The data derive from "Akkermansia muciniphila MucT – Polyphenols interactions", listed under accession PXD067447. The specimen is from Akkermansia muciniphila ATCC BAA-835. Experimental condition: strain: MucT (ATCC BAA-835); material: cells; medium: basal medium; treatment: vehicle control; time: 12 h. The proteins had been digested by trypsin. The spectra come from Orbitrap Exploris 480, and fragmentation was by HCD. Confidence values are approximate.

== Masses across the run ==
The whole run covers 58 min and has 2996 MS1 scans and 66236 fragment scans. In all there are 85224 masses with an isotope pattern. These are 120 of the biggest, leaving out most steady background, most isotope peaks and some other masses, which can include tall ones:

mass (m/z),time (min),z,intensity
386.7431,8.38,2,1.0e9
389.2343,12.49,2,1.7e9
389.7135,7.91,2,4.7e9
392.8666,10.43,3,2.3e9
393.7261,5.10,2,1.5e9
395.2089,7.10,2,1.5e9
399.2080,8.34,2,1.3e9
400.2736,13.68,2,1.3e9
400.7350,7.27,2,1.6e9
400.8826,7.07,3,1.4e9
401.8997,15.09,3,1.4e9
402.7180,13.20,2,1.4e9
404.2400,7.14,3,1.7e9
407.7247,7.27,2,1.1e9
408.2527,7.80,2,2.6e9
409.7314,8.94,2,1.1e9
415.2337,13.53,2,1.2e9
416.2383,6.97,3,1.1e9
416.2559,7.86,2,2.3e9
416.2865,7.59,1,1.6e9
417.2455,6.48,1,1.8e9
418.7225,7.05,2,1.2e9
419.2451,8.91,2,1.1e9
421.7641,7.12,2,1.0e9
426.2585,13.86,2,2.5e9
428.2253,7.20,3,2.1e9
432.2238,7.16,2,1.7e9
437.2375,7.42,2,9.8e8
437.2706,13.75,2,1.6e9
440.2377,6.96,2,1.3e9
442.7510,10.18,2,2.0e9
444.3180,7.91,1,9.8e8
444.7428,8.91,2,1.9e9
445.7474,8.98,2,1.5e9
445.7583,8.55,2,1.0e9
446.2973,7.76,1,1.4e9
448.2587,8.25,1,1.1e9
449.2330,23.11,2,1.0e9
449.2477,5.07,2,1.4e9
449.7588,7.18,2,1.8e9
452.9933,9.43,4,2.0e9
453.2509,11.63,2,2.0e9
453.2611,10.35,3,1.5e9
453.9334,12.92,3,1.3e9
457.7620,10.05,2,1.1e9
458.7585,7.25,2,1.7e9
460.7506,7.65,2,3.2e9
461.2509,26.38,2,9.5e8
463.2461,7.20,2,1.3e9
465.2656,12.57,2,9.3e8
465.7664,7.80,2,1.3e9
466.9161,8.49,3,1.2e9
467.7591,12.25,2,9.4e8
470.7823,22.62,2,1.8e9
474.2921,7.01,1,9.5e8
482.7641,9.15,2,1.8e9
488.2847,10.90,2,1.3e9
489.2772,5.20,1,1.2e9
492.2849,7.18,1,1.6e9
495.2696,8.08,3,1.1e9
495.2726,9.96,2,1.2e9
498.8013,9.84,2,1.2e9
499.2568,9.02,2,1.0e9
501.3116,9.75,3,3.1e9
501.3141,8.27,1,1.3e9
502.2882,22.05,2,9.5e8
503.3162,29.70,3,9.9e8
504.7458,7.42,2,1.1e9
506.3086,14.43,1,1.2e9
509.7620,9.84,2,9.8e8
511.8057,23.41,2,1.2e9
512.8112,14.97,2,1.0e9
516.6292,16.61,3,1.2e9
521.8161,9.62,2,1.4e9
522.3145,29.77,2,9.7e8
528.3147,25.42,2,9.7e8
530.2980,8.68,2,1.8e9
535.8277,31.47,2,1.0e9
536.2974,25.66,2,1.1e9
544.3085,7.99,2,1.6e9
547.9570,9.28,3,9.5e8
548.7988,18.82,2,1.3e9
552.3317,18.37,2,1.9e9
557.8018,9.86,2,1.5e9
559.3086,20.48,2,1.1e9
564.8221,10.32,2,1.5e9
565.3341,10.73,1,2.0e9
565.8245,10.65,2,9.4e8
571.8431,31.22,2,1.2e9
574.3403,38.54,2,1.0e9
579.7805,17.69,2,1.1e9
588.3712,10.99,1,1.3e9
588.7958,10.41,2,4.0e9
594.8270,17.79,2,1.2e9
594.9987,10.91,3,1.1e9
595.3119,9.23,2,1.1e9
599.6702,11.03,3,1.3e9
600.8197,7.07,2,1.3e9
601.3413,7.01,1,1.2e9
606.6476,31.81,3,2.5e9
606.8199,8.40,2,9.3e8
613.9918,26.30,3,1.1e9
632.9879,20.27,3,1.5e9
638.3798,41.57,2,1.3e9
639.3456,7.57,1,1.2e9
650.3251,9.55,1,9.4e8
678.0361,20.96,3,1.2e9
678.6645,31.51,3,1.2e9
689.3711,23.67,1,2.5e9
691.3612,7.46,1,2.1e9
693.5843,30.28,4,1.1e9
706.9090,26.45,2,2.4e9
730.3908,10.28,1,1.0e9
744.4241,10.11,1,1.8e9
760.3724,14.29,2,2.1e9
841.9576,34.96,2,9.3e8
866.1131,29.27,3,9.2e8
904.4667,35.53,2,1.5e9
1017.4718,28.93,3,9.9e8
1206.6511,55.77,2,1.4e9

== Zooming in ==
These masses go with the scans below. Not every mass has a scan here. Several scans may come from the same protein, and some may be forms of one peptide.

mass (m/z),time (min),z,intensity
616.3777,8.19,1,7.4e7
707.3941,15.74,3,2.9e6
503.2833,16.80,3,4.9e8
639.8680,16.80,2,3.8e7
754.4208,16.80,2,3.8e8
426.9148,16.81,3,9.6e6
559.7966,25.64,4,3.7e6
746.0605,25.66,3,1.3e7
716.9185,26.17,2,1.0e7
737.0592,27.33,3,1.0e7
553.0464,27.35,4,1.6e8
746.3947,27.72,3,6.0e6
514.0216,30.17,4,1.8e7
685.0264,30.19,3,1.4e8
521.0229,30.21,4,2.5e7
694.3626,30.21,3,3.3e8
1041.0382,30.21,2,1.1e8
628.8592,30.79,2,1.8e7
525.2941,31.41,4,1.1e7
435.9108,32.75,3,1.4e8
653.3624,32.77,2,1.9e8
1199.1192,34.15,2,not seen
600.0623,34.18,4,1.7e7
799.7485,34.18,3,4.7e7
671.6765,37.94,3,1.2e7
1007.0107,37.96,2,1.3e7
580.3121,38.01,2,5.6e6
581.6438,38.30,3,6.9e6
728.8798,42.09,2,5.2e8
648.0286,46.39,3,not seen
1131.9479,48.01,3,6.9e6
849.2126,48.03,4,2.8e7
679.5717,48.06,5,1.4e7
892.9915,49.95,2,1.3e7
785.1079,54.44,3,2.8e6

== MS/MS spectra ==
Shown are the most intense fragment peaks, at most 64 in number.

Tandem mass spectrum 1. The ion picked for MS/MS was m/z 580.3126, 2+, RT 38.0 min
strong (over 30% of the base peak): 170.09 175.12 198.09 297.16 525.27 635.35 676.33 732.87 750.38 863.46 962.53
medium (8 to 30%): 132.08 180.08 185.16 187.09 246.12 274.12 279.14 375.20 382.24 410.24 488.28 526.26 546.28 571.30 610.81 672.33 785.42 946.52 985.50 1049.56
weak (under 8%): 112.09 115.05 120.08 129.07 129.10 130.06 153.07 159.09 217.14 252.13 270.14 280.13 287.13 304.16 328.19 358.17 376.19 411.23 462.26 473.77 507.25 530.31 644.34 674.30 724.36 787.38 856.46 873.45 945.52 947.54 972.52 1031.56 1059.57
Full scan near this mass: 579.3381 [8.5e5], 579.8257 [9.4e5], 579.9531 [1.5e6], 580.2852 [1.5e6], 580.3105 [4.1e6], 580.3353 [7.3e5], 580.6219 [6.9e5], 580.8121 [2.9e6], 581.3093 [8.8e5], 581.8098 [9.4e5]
Peptide call: QS[Dehydrated]VLDFIAER
Confidence in the match: 0.85
Not ruled out: none
Peaks accounted for:
  635.35 y5
  750.38 y6
  863.46 y7
  198.09 b2
  962.53 y8
  525.27 b5
  297.16 b3
  175.12 y1
  170.09 a2
  571.30 prec-H2O^2
  279.14 b3-H2O
  375.20 y3
  410.24 b4
  180.08 b2-H2O
  488.28 y4
  672.33 b6
  785.42 b7
  382.24 a4
  985.50 b9
  856.46 b8
  358.17 y3-NH3
  1031.56 y9
  120.08 immonium F
  304.16 y2
  376.19 int(LDF)
  328.19 int(VLD)
  287.13 y2-NH3
  507.25 b5-H2O
  644.34 a6
  112.09 immonium R-NH3
  280.13 b3-NH3

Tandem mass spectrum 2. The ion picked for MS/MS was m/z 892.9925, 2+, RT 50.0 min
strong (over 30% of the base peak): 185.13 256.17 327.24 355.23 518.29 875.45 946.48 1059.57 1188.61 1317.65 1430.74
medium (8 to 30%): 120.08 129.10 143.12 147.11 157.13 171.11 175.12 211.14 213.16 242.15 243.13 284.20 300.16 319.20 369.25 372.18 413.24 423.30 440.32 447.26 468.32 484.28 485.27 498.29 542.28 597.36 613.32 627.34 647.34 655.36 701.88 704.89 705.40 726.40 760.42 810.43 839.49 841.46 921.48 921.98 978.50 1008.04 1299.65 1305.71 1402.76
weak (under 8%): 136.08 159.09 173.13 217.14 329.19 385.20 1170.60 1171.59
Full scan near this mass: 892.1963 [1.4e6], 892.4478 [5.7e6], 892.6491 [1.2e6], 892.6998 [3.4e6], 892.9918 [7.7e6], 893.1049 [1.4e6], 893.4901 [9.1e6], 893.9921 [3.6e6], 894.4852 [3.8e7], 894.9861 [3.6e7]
Peptide call: LAAVLEEIADLEAQTAK
Confidence in the match: 0.90
Not ruled out: none
Peaks accounted for:
  946.48 y9
  256.17 b3
  1317.65 y12
  1188.61 y11
  355.23 b4
  1430.74 y13
  875.45 y8
  1059.57 y10
  327.24 a4
  185.13 b2
  518.29 y5
  760.42 y7
  647.34 y6
  726.40 b7
  143.12 int(AV-CO)
  129.10 y1-H2O
  242.15 int(AAV)
  372.18 int(LEE)
  319.20 y3
  447.26 y4
  468.32 b5
  171.11 int(AV)
  243.13 int(LE)
  597.36 b6
  157.13 a2
  300.16 int(IAD)
  440.32 a5
  1299.65 y12-H2O
  284.20 int(AVL)
  839.49 b8
  147.11 y1
  413.24 int(AVLE)
  213.16 int(VL)
  1171.59 y11-NH3
  1170.60 y11-H2O

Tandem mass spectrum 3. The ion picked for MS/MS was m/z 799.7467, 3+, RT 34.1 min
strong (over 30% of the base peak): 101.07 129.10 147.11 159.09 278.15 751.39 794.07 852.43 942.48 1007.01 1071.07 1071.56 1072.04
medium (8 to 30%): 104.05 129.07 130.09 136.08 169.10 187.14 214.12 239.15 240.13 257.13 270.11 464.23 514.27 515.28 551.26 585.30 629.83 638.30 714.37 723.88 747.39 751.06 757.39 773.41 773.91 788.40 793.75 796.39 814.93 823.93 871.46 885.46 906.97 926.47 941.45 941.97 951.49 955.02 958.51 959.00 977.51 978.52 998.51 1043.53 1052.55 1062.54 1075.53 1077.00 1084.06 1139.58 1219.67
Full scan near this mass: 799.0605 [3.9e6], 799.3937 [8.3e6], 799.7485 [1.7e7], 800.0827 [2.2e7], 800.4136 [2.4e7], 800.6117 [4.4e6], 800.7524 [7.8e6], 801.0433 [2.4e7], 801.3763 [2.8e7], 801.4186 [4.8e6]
Peptide call: GAQKEAAERFGISTVTISSWMK
Confidence in the match: 0.99
Not ruled out: none
Peaks accounted for:
  1007.01 y18^2
  942.48 y17^2
  101.07 a2
  129.10 y1-H2O
  1071.07 y19^2
  751.39 y6
  159.09 immonium W
  794.07 prec-NH3^3
  852.43 y7
  278.15 y2
  147.11 y1
  906.97 y16^2
  638.30 y5
  514.27 b5
  129.07 b2
  257.13 b3
  823.93 b16^2
  464.23 y3
  1139.58 y10
  871.46 y15^2
  959.00 b19-NH3^2
  714.37 y19^3
  814.93 b16-H2O^2
  793.75 prec-H2O^3
  551.26 y4
  951.49 y8
  998.51 y18-NH3^2
  1052.55 y9
  773.91 b15^2 iso1
  585.30 b6
  130.09 y1-NH3
  629.83 b12^2
  773.41 b15^2
  1062.54 y19-NH3^2
  958.51 b19-H2O^2
  723.88 b14^2
  104.05 immonium M

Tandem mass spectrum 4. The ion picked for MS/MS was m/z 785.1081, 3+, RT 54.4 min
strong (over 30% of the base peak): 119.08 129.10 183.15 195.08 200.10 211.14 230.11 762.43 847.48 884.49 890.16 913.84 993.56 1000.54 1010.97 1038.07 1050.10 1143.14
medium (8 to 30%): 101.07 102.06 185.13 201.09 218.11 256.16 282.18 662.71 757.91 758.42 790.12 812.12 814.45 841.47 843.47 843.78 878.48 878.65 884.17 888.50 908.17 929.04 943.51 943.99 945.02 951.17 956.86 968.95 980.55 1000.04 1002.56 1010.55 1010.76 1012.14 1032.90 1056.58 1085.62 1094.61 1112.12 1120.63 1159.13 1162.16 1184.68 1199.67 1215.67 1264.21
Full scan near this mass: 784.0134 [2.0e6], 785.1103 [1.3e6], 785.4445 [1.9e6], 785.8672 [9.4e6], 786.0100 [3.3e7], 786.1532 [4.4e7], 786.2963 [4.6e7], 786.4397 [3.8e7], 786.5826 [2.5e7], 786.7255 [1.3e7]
Compared with scan 2, this peptide measures about 568.33 Da heavier. Shared peaks include scan 2's b2 and b3. Shifted by that mass: scan 2's y6 to 1215.67 (y11 here).
Peptide call: LAAVLEEIADLEAQTAKLDALR
Confidence in the match: 0.90
Not ruled out: none
Peaks accounted for:
  1000.54 y18^2 iso1
  101.07 immonium Q
  256.16 b3
  185.13 b2
  1000.04 y18^2
  814.45 y15^2
  758.42 y14^2 iso1
  757.91 y14^2
  102.06 immonium E
  1215.67 y11

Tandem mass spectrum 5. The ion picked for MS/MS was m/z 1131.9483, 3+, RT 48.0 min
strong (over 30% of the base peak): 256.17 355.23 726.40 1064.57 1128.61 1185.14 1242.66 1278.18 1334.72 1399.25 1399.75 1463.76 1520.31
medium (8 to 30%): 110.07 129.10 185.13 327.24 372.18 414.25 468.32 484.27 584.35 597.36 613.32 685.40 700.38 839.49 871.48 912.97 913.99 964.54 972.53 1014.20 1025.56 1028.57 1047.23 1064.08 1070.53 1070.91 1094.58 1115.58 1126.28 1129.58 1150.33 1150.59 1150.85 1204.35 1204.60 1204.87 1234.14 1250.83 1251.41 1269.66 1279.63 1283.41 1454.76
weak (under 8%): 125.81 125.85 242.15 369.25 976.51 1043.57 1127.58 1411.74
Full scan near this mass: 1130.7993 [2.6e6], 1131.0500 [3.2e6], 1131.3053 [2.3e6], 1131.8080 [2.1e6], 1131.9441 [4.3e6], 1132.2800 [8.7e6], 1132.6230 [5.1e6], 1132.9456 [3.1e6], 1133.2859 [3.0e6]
Compared with scan 4, the neutral mass is about 1040.52 Da heavier. Recurring here: scan 4's b2 and b3. Moved by the same mass, divided by the ion's charge: scan 4's y14^2 to 1278.18 (y23^2 here), y15^2 to 1334.72 (y24^2 here), y18^2 to 1520.31 (y27^2 here).
Peptide call: LAAVLEEIADLEAQTAKLDALRAEAEELKNR
Confidence in the match: 0.99
Not ruled out: none
Peaks accounted for:
  1278.18 y23^2
  1399.75 y12
  1242.66 y22^2
  1463.76 y26^2
  1520.31 y27^2
  1185.14 y21^2
  1128.61 y20^2
  256.17 b3
  1334.72 y24^2
  726.40 b7
  355.23 b4
  1399.25 y25^2
  327.24 a4
  1064.08 y19^2
  1126.28 prec-NH3^3
  597.36 b6
  1269.66 y23-NH3^2
  700.38 y12^2
  839.49 b8
  185.13 b2
  468.32 b5
  964.54 y17^2
  1025.56 b10
  1234.14 y22-NH3^2
  1028.57 y18^2
  1454.76 y26-H2O^2
  372.18 int(LEE)
  242.15 int(AAV)

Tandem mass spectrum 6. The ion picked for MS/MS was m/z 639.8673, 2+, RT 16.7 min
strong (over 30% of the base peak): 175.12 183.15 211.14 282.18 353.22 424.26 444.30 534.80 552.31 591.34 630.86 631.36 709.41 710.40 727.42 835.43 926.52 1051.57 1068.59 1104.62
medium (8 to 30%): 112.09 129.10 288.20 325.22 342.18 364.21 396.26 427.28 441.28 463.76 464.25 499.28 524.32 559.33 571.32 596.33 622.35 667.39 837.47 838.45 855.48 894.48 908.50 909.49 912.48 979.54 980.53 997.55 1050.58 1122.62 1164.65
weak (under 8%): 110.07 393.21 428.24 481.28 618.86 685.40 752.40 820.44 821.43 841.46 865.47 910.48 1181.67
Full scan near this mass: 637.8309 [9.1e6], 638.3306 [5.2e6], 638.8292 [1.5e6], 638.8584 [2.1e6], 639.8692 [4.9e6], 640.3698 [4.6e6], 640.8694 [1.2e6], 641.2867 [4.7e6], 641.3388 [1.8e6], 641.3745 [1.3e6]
Peptide call: PLAAAQPADLRR
Confidence in the match: 0.99
Not ruled out: none
Peaks accounted for:
  727.42 y6
  631.36 prec-NH3^2
  444.30 y3
  183.15 a2
  175.12 y1
  282.18 b3
  710.40 y6-NH3
  211.14 b2
  534.80 y10^2
  353.22 b4
  552.31 b6
  630.86 prec-H2O^2
  424.26 b5
  1104.62 b11
  1051.57 y10-NH3
  835.43 b9
  709.41 y6-H2O
  591.34 y11^2
  1068.59 y10
  926.52 y8
  909.49 y8-NH3
  838.45 y7-NH3
  855.48 y7
  980.53 y9-NH3
  396.26 a5
  997.55 y9
  499.28 y9^2
  1050.58 y10-H2O
  908.50 y8-H2O
  325.22 a4
  837.47 y7-H2O
  427.28 y3-NH3
  979.54 y9-H2O
  112.09 immonium R-NH3
  463.76 y8^2
  342.18 int(AAAQ)
  524.32 a6
  1164.65 y11-NH3
  364.21 y6^2
  559.33 y4
  1181.67 y11
  428.24 y7^2

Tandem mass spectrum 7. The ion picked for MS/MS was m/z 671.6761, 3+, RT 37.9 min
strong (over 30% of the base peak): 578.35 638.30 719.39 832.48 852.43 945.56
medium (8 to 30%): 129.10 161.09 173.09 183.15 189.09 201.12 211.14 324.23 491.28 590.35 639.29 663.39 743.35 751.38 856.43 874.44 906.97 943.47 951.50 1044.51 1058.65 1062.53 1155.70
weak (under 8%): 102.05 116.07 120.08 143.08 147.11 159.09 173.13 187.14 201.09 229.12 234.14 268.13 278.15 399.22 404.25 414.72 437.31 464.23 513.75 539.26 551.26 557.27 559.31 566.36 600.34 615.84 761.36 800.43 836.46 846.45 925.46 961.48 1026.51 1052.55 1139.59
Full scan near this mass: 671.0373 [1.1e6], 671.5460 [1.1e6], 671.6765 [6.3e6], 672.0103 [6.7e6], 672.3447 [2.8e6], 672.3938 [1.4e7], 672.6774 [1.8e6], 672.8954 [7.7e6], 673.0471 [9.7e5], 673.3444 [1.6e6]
Against scan 3, this peptide measures about 384.21 Da lighter. The peaks in common include that scan's y3, y4, y5, y6, y7, y8, y9 and y16^2. Moved by the same mass: scan 3's b6 to 201.09 (b2 here).
Peptide call: EAAERFGISTVTISSWMK
Confidence in the match: 0.99
Not ruled out: none
Peaks accounted for:
  852.43 y7
  638.30 y5
  751.38 y6
  743.35 b7-H2O
  1044.51 b10-H2O
  856.43 b8-H2O
  1062.53 b10
  129.10 y1-H2O
  951.50 y8
  943.47 b9-H2O
  874.44 b8
  173.09 a2
  906.97 y16^2
  551.26 y4
  761.36 b7
  464.23 y3
  147.11 y1
  102.05 a1
  201.09 b2
  539.26 b5-H2O
  278.15 y2
  1052.55 y9
  159.09 immonium W
  120.08 immonium F
  961.48 b9
  846.45 a8
  557.27 b5
Likely interfering peptide: STPLLLEVSGLSK, 2+, precursor 672.39. Ions: b2 189.09, y2 234.14, b4 399.22, y4 404.25, y5 491.28, y6 590.35, y7 719.39, y8 832.48, y9 945.56, y10 1058.65, y11 1155.70

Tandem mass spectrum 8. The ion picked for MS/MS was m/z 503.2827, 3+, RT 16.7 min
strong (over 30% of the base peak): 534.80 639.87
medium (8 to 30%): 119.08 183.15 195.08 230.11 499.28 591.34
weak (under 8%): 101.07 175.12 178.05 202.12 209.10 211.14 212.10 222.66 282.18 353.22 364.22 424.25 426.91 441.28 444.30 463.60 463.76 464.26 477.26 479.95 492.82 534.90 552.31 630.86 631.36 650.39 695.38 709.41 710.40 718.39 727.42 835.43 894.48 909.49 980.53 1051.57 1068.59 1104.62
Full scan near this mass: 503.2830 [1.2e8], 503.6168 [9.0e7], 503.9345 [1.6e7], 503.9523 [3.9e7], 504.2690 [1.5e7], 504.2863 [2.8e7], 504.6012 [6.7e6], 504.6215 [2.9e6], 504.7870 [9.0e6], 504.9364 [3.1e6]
Relative to scan 6, this peptide measures about 229.11 Da heavier. The two peak together, so the shorter may have broken off the longer in the ion source. The peaks in common include scan 6's y3, y6, y6^2, y8^2, y9^2, y10, y10^2 and y11^2.
Peptide call: TQPLAAAQPADLRR
Confidence in the match: 0.99
Not ruled out: none
Peaks accounted for:
  639.87 y12^2
  534.80 y10^2
  591.34 y11^2
  230.11 b2
  183.15 int(PL-CO)
  499.28 y9^2
  426.91 y12^3
  444.30 y3
  211.14 int(PL)
  727.42 y6
  631.36 y12-NH3^2
  710.40 y6-NH3
  175.12 y1
  282.18 int(PLA)
  463.76 y8^2
  353.22 int(PLAA)
  695.38 y13-NH3^2
  552.31 int(PLAAAQ)
  202.12 a2
  424.25 int(PLAAA)
  630.86 y12-H2O^2
  222.66 y3^2
  1068.59 y10
  709.41 y6-H2O
  212.10 b2-H2O
  364.22 y6^2
  1051.57 y10-NH3
  909.49 y8-NH3
  101.07 immonium Q
  980.53 y9-NH3

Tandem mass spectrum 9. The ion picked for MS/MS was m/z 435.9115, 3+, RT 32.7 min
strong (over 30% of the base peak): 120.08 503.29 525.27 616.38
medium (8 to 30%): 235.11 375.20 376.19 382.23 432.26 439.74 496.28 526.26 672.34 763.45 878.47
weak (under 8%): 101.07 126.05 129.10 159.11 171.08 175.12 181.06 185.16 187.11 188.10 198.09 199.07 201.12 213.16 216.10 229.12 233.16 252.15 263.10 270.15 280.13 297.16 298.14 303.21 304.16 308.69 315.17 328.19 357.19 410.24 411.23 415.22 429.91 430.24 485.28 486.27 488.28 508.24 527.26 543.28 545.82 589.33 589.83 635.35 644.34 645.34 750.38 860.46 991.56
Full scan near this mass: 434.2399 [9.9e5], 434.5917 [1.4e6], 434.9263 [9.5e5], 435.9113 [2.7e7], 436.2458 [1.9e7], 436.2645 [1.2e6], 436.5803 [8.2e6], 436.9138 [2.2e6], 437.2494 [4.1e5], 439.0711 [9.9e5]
Peptide call: QSVLDFIAERK
Confidence in the match: 0.99
Not ruled out: none
Peaks accounted for:
  503.29 y4
  120.08 immonium F
  616.38 y5
  525.27 b5-H2O
  496.28 y8^2
  672.34 b6-H2O
  878.47 y7
  439.74 y7^2
  382.23 y6^2
  763.45 y6
  432.26 y3
  235.11 int(DF-CO)
  376.19 int(LDF)
  430.24 prec-H2O^3 iso1
  159.11 int(SV-CO)
  429.91 prec-H2O^3
  308.69 y5^2
  229.12 int(LD)
  303.21 y2
  101.07 a1
  410.24 b4-H2O
  263.10 int(DF)
  185.16 int(VL-CO)
  297.16 b3-H2O
  486.27 y4-NH3
  545.82 y9^2
  198.09 b2-H2O
  187.11 int(SV)
  991.56 y8
  199.07 b2-NH3
  543.28 b5
  485.28 y4-H2O
  328.19 int(VLD)
  213.16 int(VL)
  589.83 y10^2 iso1
  589.33 y10^2
  216.10 b2
  201.12 int(LD-CO)
  357.19 int(AER)
  298.14 b3-NH3
  188.10 a2
  860.46 y7-H2O
  315.17 b3
  129.10 y1-H2O

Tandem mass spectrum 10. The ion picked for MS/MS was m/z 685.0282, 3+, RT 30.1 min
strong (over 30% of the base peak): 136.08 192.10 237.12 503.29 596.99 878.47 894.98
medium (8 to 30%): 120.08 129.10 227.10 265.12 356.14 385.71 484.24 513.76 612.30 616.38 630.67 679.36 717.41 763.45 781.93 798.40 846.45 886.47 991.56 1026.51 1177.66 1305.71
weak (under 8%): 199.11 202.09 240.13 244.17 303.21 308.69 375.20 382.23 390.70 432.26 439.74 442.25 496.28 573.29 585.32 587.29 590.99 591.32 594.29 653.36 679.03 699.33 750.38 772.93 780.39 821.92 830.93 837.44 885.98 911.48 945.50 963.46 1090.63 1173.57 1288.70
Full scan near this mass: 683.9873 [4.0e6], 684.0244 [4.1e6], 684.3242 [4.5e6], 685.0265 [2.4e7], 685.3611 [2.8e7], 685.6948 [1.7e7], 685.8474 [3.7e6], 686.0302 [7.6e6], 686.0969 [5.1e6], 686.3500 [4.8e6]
Against scan 9, this peptide measures about 747.35 Da heavier. The peaks in common include that scan's y5, y5^2, y6, y6^2, y7, y7^2, y8 and y8^2.
Peptide call: YTPEEKQSVLDFIAERK
Confidence in the match: 0.99
Not ruled out: none
Peaks accounted for:
  894.98 y15^2
  596.99 y15^3
  237.12 a2
  878.47 y7
  503.29 y4
  136.08 immonium Y
  265.12 b2
  763.45 y6
  991.56 y8
  616.38 y5
  781.93 y13^2
  1177.66 y10
  227.10 int(PE)
  356.14 int(PEE)
  846.45 y14^2
  679.36 prec-H2O^3 iso1
  120.08 immonium F
  886.47 y15-NH3^2
  129.10 y1-H2O
  1305.71 y11
  717.41 y12^2
  630.67 y16^3
  612.30 int(PEEKQ)
  484.24 int(PEEK)
  382.23 y6^2
  432.26 y3
  885.98 y15-H2O^2
  303.21 y2
  496.28 y8^2
  199.11 int(TP)
  679.03 prec-H2O^3
  439.74 y7^2
  945.50 y16^2
  699.33 int(PEEKQS)
  1090.63 y9
  653.36 y11^2
  772.93 y13-H2O^2
  308.69 y5^2
  837.44 y14-H2O^2
  1288.70 y11-NH3

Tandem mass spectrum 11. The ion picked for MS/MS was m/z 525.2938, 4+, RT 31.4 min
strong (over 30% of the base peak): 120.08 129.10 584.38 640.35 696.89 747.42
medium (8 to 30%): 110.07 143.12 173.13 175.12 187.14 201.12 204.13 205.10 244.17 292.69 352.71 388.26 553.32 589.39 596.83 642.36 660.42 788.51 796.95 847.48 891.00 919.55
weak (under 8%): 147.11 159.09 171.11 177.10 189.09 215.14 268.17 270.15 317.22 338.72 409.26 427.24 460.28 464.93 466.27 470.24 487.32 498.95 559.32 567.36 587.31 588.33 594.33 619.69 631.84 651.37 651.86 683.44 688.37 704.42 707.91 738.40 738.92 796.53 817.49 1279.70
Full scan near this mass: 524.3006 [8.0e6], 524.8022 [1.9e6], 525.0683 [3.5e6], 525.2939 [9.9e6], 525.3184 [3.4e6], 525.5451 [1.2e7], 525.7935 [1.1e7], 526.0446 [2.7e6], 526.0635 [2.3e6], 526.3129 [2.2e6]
Peptide call: FGISTVTISSWMKASKAKR
Confidence in the match: 0.99
Not ruled out: none
Peaks accounted for:
  640.35 y11^2
  747.42 y13^2
  120.08 immonium F
  696.89 y12^2
  891.00 y16^2
  596.83 y10^2
  796.95 y14^2
  660.42 y6
  143.12 int(GI-CO)
  553.32 y9^2
  187.14 int(TI-CO)
  205.10 b2
  788.51 y7
  173.13 int(IS-CO)
  919.55 y8
  847.48 y15^2
  201.12 int(IS)
  175.12 y1
  588.33 y10-NH3^2
  460.28 y8^2
  688.37 b7-H2O
  189.09 int(ST)
  177.10 a2
  427.24 y11^3
  594.33 y16^3
  159.09 immonium W
  1279.70 y11
  631.84 y11-NH3^2
  464.93 y12^3
  171.11 int(GI)
  215.14 int(TI)
Likely interfering peptide: LKNGKDAAFLDKLVPVALGK, 4+, precursor 525.07. Ions: y1 147.11, y2 204.13, y3 317.22, y4 388.26, y5 487.32, y6 584.38, y7 683.44, y8 796.53

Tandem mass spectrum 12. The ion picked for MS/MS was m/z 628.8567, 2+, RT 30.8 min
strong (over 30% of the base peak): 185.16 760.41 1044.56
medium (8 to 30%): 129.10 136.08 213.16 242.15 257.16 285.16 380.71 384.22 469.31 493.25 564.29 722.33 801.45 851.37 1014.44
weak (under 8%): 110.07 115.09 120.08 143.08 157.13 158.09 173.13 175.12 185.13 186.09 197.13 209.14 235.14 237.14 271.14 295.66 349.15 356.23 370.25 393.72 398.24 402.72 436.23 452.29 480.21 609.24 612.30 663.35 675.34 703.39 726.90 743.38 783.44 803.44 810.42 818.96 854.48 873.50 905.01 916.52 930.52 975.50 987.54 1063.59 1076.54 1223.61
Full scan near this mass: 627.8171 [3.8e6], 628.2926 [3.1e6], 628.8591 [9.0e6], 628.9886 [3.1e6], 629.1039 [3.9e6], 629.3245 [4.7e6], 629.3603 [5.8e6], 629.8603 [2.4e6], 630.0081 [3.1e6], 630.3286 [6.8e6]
Peptide call: VIGGGLPVGAFGGR
Confidence in the match: 0.90
Not ruled out: none
Peaks accounted for:
  760.41 y8
  1044.56 y12
  185.16 a2
  384.22 b5
  285.16 int(IGGG)
  213.16 b2
  380.71 y8^2
  564.29 y6
  356.23 a5
  987.54 y11
  120.08 immonium F
  930.52 y10
  158.09 y1-NH3
  175.12 y1
  663.35 y7
  436.23 y4
  197.13 int(PV)
  743.38 y8-NH3
  873.50 y9
Likely interfering peptide: AAVYELECAMR, 2+, precursor 628.30. Ions: b2 143.08, b3 242.15, y4 480.21, y5 609.24, y6 722.33, y7 851.37, y8 1014.44

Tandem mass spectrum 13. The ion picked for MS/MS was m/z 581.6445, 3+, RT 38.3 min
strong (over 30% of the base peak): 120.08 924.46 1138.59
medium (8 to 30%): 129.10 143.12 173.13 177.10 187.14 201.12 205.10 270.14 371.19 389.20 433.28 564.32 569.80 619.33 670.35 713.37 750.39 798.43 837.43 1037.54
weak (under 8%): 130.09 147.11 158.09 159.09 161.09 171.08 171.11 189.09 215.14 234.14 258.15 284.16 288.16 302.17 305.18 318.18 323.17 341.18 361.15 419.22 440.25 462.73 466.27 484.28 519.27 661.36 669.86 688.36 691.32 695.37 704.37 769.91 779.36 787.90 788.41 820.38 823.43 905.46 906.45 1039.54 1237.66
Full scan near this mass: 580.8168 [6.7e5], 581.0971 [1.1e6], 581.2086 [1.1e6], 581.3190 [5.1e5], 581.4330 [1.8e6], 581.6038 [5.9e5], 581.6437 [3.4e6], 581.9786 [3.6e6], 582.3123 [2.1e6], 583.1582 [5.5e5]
Compared with scan 11, this peptide measures about 355.23 Da lighter. Recurring here: scan 11's b2. Moved by the same mass, divided by the ion's charge: that scan's y6 to 305.18 (y3 here), y7 to 433.28 (y4 here), y8 to 564.32 (y5 here), y10^2 to 419.22 (y7^2 here), y11 to 924.46 (y8 here).
Peptide call: FGISTVTISSWMKASK
Confidence in the match: 0.99
Not ruled out: none
Peaks accounted for:
  120.08 immonium F
  924.46 y8
  1138.59 y10
  205.10 b2
  713.37 y13^2
  1037.54 y9
  837.43 y7
  569.80 y10^2
  201.12 int(IS)
  564.32 y5
  173.13 int(IS-CO)
  798.43 y15^2
  750.39 y6
  619.33 y11^2
  129.10 y1-H2O
  177.10 a2
  433.28 y4
  187.14 int(TI-CO)
  143.12 int(GI-CO)
  389.20 int(STVT)
  1237.66 y11
  305.18 y3
  189.09 int(ST)
  234.14 y2
  284.16 int(IST-H2O)
  669.86 y12^2
  462.73 y8^2
  147.11 y1
  258.15 int(GIS)
  302.17 int(IST)
  159.09 immonium W
  769.91 y14^2
  906.45 y8-H2O
  171.11 int(GI)
  519.27 y9^2
  704.37 y13-H2O^2
  318.18 b3
  171.08 int(ST-H2O)
  288.16 y3-NH3
  215.14 int(TI)
  688.36 b7-H2O
  361.15 int(SSW)
  419.22 y7^2
  161.09 int(ST-CO)
  130.09 y1-NH3

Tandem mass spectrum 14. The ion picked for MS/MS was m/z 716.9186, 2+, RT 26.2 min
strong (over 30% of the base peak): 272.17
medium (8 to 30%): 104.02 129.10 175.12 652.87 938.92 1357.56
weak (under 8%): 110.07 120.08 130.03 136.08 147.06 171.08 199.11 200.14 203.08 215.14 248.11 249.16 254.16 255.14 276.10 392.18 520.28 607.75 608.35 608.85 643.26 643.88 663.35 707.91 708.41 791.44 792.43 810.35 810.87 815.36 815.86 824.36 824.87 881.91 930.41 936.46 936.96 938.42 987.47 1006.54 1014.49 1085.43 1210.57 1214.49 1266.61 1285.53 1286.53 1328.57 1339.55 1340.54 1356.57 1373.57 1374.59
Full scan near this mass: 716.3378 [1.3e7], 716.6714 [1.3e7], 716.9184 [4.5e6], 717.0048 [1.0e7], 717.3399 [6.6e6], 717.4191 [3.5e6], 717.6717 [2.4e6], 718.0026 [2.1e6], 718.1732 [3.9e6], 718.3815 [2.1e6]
Peptide call: not identified

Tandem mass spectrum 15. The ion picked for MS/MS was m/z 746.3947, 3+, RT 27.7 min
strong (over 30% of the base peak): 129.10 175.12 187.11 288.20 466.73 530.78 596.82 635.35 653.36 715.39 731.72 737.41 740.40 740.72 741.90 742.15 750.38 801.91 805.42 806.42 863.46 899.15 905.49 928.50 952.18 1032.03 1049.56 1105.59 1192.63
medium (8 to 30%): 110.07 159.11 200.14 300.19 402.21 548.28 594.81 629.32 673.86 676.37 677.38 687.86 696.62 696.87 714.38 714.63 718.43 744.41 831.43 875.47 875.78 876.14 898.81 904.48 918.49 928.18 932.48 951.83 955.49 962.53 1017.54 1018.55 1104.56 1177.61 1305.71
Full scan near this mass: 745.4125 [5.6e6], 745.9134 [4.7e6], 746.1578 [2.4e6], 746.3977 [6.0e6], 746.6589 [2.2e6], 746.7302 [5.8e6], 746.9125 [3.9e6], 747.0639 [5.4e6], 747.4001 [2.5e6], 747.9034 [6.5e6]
Against scan 1, this peptide measures about 1077.55 Da heavier. The peaks in common include scan 1's y1, y5, y6, y7 and y8.
Peptide call: RRYTPEEKQSVLDFIAER
Confidence in the match: 0.99
Not ruled out: none
Peaks accounted for:
  740.72 prec-NH3^3
  653.36 y11^2
  175.12 y1
  801.91 b13^2
  635.35 y5
  530.78 b8^2
  1049.56 y9
  863.46 y7
  187.11 int(SV)
  466.73 b7^2
  740.40 prec-H2O^3
  1032.03 b17^2
  750.38 y6
  1305.71 y11
  594.81 b9^2
  159.11 int(SV-CO)
  687.86 b11^2
  402.21 b6^2
  744.41 b12^2
  962.53 y8
  300.19 int(SVL)
  629.32 b10-H2O^2

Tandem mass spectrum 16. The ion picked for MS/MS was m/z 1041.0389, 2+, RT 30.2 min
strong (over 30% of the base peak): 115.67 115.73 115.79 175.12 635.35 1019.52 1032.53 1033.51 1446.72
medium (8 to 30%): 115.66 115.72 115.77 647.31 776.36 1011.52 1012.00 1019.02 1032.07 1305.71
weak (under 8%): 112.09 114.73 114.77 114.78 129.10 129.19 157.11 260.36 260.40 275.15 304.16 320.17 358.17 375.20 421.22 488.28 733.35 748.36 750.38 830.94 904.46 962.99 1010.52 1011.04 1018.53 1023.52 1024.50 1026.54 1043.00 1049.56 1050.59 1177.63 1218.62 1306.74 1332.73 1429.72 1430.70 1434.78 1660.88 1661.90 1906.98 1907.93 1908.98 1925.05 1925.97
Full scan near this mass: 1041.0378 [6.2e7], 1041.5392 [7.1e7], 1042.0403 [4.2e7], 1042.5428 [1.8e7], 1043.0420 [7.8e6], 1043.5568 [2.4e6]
Relative to scan 15, this peptide measures about 156.10 Da lighter. The peaks in common include that scan's y1, y5, y6, y9 and y11.
Peptide call: RYTPEEKQSVLDFIAER
Confidence in the match: 0.99
Not ruled out: none
Peaks accounted for:
  1032.53 b8
  635.35 y5
  1446.72 b12
  175.12 y1
  776.36 b6
  647.31 b5
  1305.71 y11
  421.22 b3
  1434.78 y12
  1907.93 y16-NH3
  1906.98 b16
  157.11 y1-H2O
  830.94 y14^2
  962.99 y16^2
  1177.63 y10
  1429.72 b12-NH3
  1661.90 y14 iso1
  904.46 b7
  1660.88 y14
  358.17 y3-NH3
  750.38 y6
  112.09 immonium R-NH3
  748.36 a6
  320.17 b2
  1049.56 y9
  733.35 y6-NH3
  375.20 y3
  488.28 y4
  1218.62 b10
  304.16 y2

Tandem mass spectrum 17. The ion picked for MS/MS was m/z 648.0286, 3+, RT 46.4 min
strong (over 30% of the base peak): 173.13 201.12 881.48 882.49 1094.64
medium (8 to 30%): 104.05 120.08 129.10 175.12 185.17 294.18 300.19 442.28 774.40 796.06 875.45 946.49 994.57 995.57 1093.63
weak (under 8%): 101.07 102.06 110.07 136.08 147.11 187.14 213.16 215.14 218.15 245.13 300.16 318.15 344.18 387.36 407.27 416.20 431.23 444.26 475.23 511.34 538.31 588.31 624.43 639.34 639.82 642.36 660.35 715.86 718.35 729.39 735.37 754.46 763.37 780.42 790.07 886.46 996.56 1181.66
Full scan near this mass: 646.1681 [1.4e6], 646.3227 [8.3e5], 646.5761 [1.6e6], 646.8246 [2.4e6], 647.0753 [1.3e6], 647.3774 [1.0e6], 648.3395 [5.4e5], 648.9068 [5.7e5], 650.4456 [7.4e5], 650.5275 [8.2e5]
Peptide call: RLAAVLEEIADLEAQTAK selected as M+1
Confidence in the match: 0.90
Not ruled out: none
Peaks accounted for:
  201.12 y2-NH3
  882.49 b8
  995.57 b9
  129.10 y1-H2O
  946.49 y9
  875.45 y8
  102.06 immonium E
  511.34 b5
  624.43 b6
  1181.66 b11
  147.11 y1
  101.07 immonium Q
  218.15 y2
  715.86 y13^2
  300.16 int(IAD)

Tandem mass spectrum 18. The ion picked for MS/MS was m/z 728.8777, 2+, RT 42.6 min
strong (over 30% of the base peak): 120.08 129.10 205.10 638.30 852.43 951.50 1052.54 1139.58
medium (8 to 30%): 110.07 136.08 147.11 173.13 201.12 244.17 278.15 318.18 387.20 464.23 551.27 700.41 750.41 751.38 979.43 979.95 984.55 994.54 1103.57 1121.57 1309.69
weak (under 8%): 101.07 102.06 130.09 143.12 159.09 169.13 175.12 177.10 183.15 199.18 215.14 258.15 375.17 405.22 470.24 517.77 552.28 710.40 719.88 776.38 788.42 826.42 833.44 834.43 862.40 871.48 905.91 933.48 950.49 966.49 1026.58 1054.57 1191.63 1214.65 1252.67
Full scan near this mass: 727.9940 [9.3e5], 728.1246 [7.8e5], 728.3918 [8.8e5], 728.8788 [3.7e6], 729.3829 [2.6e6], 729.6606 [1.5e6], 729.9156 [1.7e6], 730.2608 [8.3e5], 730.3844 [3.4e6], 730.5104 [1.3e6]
Compared with scan 13, the neutral mass is about 286.17 Da lighter. Shared peaks include scan 13's b2, b3 and y1. Moved by the same mass: that scan's y5 to 278.15 (y2 here), y6 to 464.23 (y3 here), y7 to 551.27 (y4 here), y8 to 638.30 (y5 here), y9 to 751.38 (y6 here).
Peptide call: FGISTVTISSWMK
Confidence in the match: 0.99
Not ruled out: none
Peaks accounted for:
  1139.58 y10
  852.43 y7
  120.08 immonium F
  951.50 y8
  129.10 y1-H2O
  1052.54 y9
  638.30 y5
  205.10 b2
  751.38 y6
  551.27 y4
  201.12 int(IS)
  464.23 y3
  318.18 b3
  278.15 y2
  173.13 int(IS-CO)
  147.11 y1
  1309.69 y12
  1121.57 y10-H2O
  387.20 b4-H2O
  405.22 b4
  258.15 int(GIS)
  517.77 y9-H2O^2
  177.10 a2
  834.43 y7-H2O
  130.09 y1-NH3
  159.09 immonium W
  215.14 int(TI)
  933.48 y8-H2O
  1252.67 y11
  719.88 prec-H2O^2

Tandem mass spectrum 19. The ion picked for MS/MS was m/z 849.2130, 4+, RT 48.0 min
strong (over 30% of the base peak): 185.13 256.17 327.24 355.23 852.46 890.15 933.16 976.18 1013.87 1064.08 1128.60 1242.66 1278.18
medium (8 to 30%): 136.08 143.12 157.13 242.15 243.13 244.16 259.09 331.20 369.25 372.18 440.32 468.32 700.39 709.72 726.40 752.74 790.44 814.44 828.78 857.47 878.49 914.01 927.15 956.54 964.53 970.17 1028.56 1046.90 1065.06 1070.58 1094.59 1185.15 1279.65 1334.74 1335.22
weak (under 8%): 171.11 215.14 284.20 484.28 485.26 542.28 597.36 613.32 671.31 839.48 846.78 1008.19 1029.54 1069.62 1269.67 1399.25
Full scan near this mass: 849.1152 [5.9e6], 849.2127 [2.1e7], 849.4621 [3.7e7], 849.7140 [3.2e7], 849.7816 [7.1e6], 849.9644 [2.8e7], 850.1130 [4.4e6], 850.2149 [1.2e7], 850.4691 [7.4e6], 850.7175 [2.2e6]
The same neutral mass as scan 5, in a different charge state and at about the same time. Shared peaks include that scan's y18^2, y19^2, y20^2, y21^2, y22^2, y23^2, y24^2 and y25^2.
Peptide call: LAAVLEEIADLEAQTAKLDALRAEAEELKNR
Confidence in the match: 0.99
Not ruled out: none
Peaks accounted for:
  1013.87 y27^3
  976.18 y26^3
  256.17 b3
  852.46 y23^3
  185.13 b2
  933.16 y25^3
  890.15 y24^3
  355.23 b4
  1278.18 y23^2
  1064.08 y19^2
  1128.60 y20^2
  327.24 a4
  1242.66 y22^2
  828.78 y22^3
  1070.58 y29^3
  157.13 a2
  964.53 y17^2
  1028.56 y18^2
  1185.15 y21^2
  1046.90 y28^3
  372.18 int(LEE)
  700.39 y12^2
  243.13 int(LE)
  790.44 y21^3
  726.40 b7
  242.15 int(AAV)
  143.12 int(AV-CO)
  914.01 y16^2
  1334.74 y24^2
  468.32 b5
  814.44 y14^2
  878.49 y15^2
  752.74 y20^3
  709.72 y19^3
  259.09 int(EE)
  440.32 a5
  171.11 int(AV)
  284.20 int(AVL)
  1399.25 y25^2
  485.26 int(LEEI)
  215.14 int(LE-CO)
  597.36 b6
  839.48 b8
  1269.67 y23-NH3^2
Likely interfering peptide: ALALSLAESPECAGYLVGENILSPK, 3+, precursor 849.11. Ions: y2 244.16, y3 331.20, b4 369.25, y8 857.47, y9 956.54, y10 1069.62

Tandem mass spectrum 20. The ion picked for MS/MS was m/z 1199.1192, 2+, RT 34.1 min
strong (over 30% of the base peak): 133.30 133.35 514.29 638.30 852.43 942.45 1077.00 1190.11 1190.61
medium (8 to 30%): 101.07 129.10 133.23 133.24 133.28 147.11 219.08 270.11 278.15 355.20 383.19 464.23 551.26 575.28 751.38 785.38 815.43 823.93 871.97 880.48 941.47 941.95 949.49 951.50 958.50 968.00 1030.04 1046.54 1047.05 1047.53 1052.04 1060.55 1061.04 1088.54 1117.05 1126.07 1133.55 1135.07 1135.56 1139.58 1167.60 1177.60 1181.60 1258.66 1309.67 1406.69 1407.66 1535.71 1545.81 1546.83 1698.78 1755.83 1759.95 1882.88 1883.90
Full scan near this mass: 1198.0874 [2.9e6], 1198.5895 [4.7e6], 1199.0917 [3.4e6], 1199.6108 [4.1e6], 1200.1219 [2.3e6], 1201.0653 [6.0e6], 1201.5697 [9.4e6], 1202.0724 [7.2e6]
The same neutral mass as scan 3, at another charge and at about the same time. Shared peaks include scan 3's y2, y3, y4, y5, y6, y7, y8 and y10.
Peptide call: GAQKEAAERFGISTVTISSWMK
Confidence in the match: 0.99
Not ruled out: none
Peaks accounted for:
  1190.61 prec-NH3^2
  638.30 y5
  1190.11 prec-H2O^2
  852.43 y7
  1126.07 b21^2
  464.23 y3
  551.26 y4
  751.38 y6
  129.10 y1-H2O
  1060.55 b20^2
  941.47 b9
  1258.66 b12
  1139.58 y10
  278.15 y2
  1052.04 b20-NH3^2
  1546.83 b15 iso1
  1088.54 b10
  1135.07 y20^2
  1759.95 b17
  958.50 b19-H2O^2
  1545.81 b15
  823.93 b16^2
  871.97 b17-NH3^2
  880.48 b17^2
  1309.67 y12
  815.43 b16-NH3^2
  785.38 b8
  1117.05 b21-H2O^2
  147.11 y1
  951.50 y8
  101.07 a2

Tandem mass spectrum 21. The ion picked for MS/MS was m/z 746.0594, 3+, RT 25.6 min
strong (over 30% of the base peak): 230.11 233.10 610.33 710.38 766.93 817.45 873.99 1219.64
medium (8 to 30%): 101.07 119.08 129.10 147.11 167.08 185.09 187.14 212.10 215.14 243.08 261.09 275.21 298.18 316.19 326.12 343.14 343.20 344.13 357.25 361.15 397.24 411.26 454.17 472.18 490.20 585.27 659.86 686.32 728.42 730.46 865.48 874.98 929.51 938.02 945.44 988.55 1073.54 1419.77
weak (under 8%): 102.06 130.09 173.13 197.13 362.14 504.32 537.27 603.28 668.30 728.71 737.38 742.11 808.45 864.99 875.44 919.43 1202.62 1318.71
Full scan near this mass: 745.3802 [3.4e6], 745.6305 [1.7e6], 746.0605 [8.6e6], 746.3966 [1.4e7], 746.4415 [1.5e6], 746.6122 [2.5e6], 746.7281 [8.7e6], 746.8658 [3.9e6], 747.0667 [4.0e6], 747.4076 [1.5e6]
Peptide call: EMTQLTLTVPYNDREAVKK
Confidence in the match: 0.50
Not ruled out: EMTQLTITVPYNDREAVKK (prob. 0.50)
Leucine and isoleucine cannot be told apart here.
Peaks accounted for, assuming the first:
  817.45 y14^2
  1219.64 y10
  610.33 y10^2
  873.99 y15^2
  766.93 y13^2
  710.38 y12^2
  230.11 int(TQ)
  233.10 a2
  659.86 y11^2
  129.10 y1-H2O
  988.55 y17^2
  261.09 b2
  472.18 b4-H2O
  298.18 int(TVP)
  344.13 b3-H2O
  215.14 int(LT)
  357.25 y3-NH3
  275.21 y2
  343.14 int(MTQ-H2O)
  147.11 y1
  187.14 int(LT-CO)
  938.02 y16^2
  316.19 int(TLT)
  929.51 y16-NH3^2
  361.15 int(MTQ)
  101.07 immonium Q
  212.10 int(TQ-H2O)
  585.27 b5-H2O
  490.20 b4
  865.48 y15-NH3^2
  1419.77 y12
  343.20 int(TQL)
  243.08 b2-H2O
  411.26 int(LTVP)
  730.46 y6
  686.32 b6-H2O
  1318.71 y11
  808.45 y14-H2O^2
  864.99 y15-H2O^2
  1202.62 y10-NH3
  603.28 b5
  130.09 y1-NH3
  362.14 b3
  197.13 int(VP)
  102.06 a1

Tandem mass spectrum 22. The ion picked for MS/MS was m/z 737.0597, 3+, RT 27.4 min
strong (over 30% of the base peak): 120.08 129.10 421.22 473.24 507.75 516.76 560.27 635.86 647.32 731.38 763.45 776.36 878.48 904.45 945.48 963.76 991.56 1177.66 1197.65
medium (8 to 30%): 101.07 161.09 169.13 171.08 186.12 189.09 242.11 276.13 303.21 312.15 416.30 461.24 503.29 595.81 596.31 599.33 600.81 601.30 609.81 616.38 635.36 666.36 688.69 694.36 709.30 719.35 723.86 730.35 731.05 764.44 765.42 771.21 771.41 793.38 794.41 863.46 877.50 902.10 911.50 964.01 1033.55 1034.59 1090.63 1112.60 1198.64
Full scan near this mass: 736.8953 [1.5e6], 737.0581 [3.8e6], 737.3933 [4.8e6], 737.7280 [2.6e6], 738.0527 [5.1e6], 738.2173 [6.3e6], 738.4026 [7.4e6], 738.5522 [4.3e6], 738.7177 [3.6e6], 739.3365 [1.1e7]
Compared with scan 16, this peptide measures about 128.09 Da heavier. Shared peaks include that scan's b3, b5, b6 and b7. Shifted by that mass: scan 16's y1 to 303.21 (y2 here), y3 to 503.29 (y4 here), y4 to 616.38 (y5 here), y5 to 763.45 (y6 here), y6 to 878.48 (y7 here).
Peptide call: RYTPEEKQSVLDFIAERK
Confidence in the match: 0.99
Not ruled out: none
Peaks accounted for:
  878.48 y7
  991.56 y8
  129.10 y1-H2O
  776.36 b6
  763.45 y6
  731.38 prec-NH3^3
  1177.66 y10
  904.45 b7
  421.22 b3
  507.75 b8-H2O^2
  647.32 b5
  516.76 b8^2
  120.08 immonium F
  560.27 b9^2
  503.29 y4
  723.86 b12^2
  1090.63 y9
  616.38 y5
  101.07 immonium Q
  600.81 b10-H2O^2
  609.81 b10^2
  601.30 b10-NH3^2
  461.24 int(FIAE)
  303.21 y2
  666.36 b11^2

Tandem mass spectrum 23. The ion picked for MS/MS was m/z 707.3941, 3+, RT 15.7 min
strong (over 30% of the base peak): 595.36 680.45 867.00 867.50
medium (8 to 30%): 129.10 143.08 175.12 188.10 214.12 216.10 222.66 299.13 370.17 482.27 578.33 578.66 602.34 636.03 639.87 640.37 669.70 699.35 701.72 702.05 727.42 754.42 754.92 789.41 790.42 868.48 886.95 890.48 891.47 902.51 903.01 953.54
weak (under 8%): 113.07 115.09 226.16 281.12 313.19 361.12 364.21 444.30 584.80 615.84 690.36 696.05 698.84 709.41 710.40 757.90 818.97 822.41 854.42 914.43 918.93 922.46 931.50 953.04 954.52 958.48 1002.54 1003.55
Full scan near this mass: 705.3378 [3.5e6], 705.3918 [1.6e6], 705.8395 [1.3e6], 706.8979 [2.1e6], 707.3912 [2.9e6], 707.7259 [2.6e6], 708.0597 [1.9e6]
Compared with scan 8, the neutral mass is about 612.33 Da heavier. Recurring here: that scan's y1, y3, y3^2, y6, y6^2 and y12^2.
Peptide call: NTTAPKTQPLAAAQPADLRR
Confidence in the match: 0.90
Not ruled out: none
Peaks accounted for:
  867.00 y16^2
  702.05 prec-NH3^3 iso1
  216.10 b2
  175.12 y1
  701.72 prec-NH3^3
  299.13 b3-H2O
  370.17 b4-H2O
  754.92 y14^2 iso1
  754.42 y14^2
  640.37 y12^2 iso1
  639.87 y12^2
  188.10 a2
  902.51 y17^2
  222.66 y3^2
  214.12 int(AAA)
  727.42 y6
  710.40 y6-NH3
  953.04 y18^2
  922.46 b9-NH3
  444.30 y3
  709.41 y6-H2O
  364.21 y6^2

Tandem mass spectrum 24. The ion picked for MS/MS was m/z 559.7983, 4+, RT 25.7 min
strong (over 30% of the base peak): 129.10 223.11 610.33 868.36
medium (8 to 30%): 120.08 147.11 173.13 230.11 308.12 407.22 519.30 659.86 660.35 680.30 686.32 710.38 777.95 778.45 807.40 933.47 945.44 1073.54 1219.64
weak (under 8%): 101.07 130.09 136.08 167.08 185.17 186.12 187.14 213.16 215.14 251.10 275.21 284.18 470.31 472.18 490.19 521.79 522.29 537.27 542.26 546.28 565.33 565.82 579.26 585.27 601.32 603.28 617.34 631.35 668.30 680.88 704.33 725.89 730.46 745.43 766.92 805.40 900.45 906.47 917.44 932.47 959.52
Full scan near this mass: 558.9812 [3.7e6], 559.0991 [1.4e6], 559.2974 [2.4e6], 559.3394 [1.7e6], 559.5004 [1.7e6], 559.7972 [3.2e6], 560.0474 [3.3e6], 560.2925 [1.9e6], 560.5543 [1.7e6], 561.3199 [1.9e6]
Peptide call: EMTQLTLTVPYNDREAVKK
Confidence in the match: 0.50
Not ruled out: EMTQLTITVPYNDREAVKK (prob. 0.50)
Leucine and isoleucine cannot be told apart here.
Peaks accounted for, assuming the first:
  610.33 y10^2
  129.10 y1-H2O
  710.38 y12^2
  407.22 y10^3
  147.11 y1
  659.86 y11^2
  1219.64 y10
  686.32 b6-H2O
  601.32 y10-H2O^2
  766.92 y13^2
  275.21 y2
  101.07 immonium Q
  130.09 y1-NH3
  472.18 b4-H2O
  136.08 immonium Y
  490.19 b4
  585.27 b5-H2O
  900.45 b8-H2O
  959.52 y8
  704.33 b6
  730.46 y6
  603.28 b5

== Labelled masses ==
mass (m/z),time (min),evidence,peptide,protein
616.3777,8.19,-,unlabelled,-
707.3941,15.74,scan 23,NTTAPKTQPLAAAQPADLRR,Transposase IS3/IS911 family protein (B2ULS7)
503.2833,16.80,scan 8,TQPLAAAQPADLRR,Transposase IS3/IS911 family protein (B2ULS7)
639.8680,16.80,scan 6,PLAAAQPADLRR,Transposase IS3/IS911 family protein (B2ULS7)
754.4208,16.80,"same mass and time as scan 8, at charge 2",TQPLAAAQPADLRR,Transposase IS3/IS911 family protein (B2ULS7)
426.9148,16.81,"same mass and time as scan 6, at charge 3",PLAAAQPADLRR,Transposase IS3/IS911 family protein (B2ULS7)
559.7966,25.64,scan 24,EMTQLTLTVPYNDREAVKK (I or L uncertain),hemL
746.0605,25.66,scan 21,EMTQLTLTVPYNDREAVKK (I or L uncertain),hemL
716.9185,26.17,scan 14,unlabelled,-
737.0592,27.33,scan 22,RYTPEEKQSVLDFIAERK,Transposase IS3/IS911 family protein (B2ULS7)
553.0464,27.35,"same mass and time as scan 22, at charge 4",RYTPEEKQSVLDFIAERK,Transposase IS3/IS911 family protein (B2ULS7)
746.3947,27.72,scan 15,RRYTPEEKQSVLDFIAER,Transposase IS3/IS911 family protein (B2ULS7)
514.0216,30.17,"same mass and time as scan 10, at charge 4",YTPEEKQSVLDFIAERK,Transposase IS3/IS911 family protein (B2ULS7)
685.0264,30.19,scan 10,YTPEEKQSVLDFIAERK,Transposase IS3/IS911 family protein (B2ULS7)
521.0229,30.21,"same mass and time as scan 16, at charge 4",RYTPEEKQSVLDFIAER,Transposase IS3/IS911 family protein (B2ULS7)
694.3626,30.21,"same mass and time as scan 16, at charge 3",RYTPEEKQSVLDFIAER,Transposase IS3/IS911 family protein (B2ULS7)
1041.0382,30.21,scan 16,RYTPEEKQSVLDFIAER,Transposase IS3/IS911 family protein (B2ULS7)
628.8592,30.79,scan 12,VIGGGLPVGAFGGR,hemL
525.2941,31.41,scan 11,FGISTVTISSWMKASKAKR,Transposase IS3/IS911 family protein (B2ULS7)
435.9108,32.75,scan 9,QSVLDFIAERK,Transposase IS3/IS911 family protein (B2ULS7)
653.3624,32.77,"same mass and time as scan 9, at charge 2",QSVLDFIAERK,Transposase IS3/IS911 family protein (B2ULS7)
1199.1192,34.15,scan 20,GAQKEAAERFGISTVTISSWMK,Transposase IS3/IS911 family protein (B2ULS7)
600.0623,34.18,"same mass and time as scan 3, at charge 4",GAQKEAAERFGISTVTISSWMK,Transposase IS3/IS911 family protein (B2ULS7)
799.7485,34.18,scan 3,GAQKEAAERFGISTVTISSWMK,Transposase IS3/IS911 family protein (B2ULS7)
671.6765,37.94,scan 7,EAAERFGISTVTISSWMK,Transposase IS3/IS911 family protein (B2ULS7)
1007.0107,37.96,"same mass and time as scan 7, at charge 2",EAAERFGISTVTISSWMK,Transposase IS3/IS911 family protein (B2ULS7)
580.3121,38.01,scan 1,QS[Dehydrated]VLDFIAER,Transposase IS3/IS911 family protein (B2ULS7)
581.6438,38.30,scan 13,FGISTVTISSWMKASK,Transposase IS3/IS911 family protein (B2ULS7)
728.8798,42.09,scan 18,FGISTVTISSWMK,Transposase IS3/IS911 family protein (B2ULS7)
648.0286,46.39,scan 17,RLAAVLEEIADLEAQTAK selected as M+1,Transposase IS3/IS911 family protein (B2ULS7)
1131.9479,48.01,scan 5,LAAVLEEIADLEAQTAKLDALRAEAEELKNR,Transposase IS3/IS911 family protein (B2ULS7)
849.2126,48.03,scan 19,LAAVLEEIADLEAQTAKLDALRAEAEELKNR,Transposase IS3/IS911 family protein (B2ULS7)
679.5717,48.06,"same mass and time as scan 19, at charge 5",LAAVLEEIADLEAQTAKLDALRAEAEELKNR,Transposase IS3/IS911 family protein (B2ULS7)
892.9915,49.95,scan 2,LAAVLEEIADLEAQTAK,Transposase IS3/IS911 family protein (B2ULS7)
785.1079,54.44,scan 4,LAAVLEEIADLEAQTAKLDALR,Transposase IS3/IS911 family protein (B2ULS7)

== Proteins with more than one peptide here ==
- Scans 1, 2, 3, 4, 5, 6, 7, 8, 9, 10, 11, 13, 15, 16, 17, 18, 19, 20, 22 and 23: 18 peptides of Transposase IS3/IS911 family protein (Amuc_0127, B2ULS7). These scans cover residues 11-29, 35-62 and 70-120 of its 126 residues.
- Scans 12, 21 and 24: 2 peptides of Glutamate-1-semialdehyde 2,1-aminomutase (hemL, B2UNE3). These scans cover residues 171-189 and 266-279 of its 426 residues.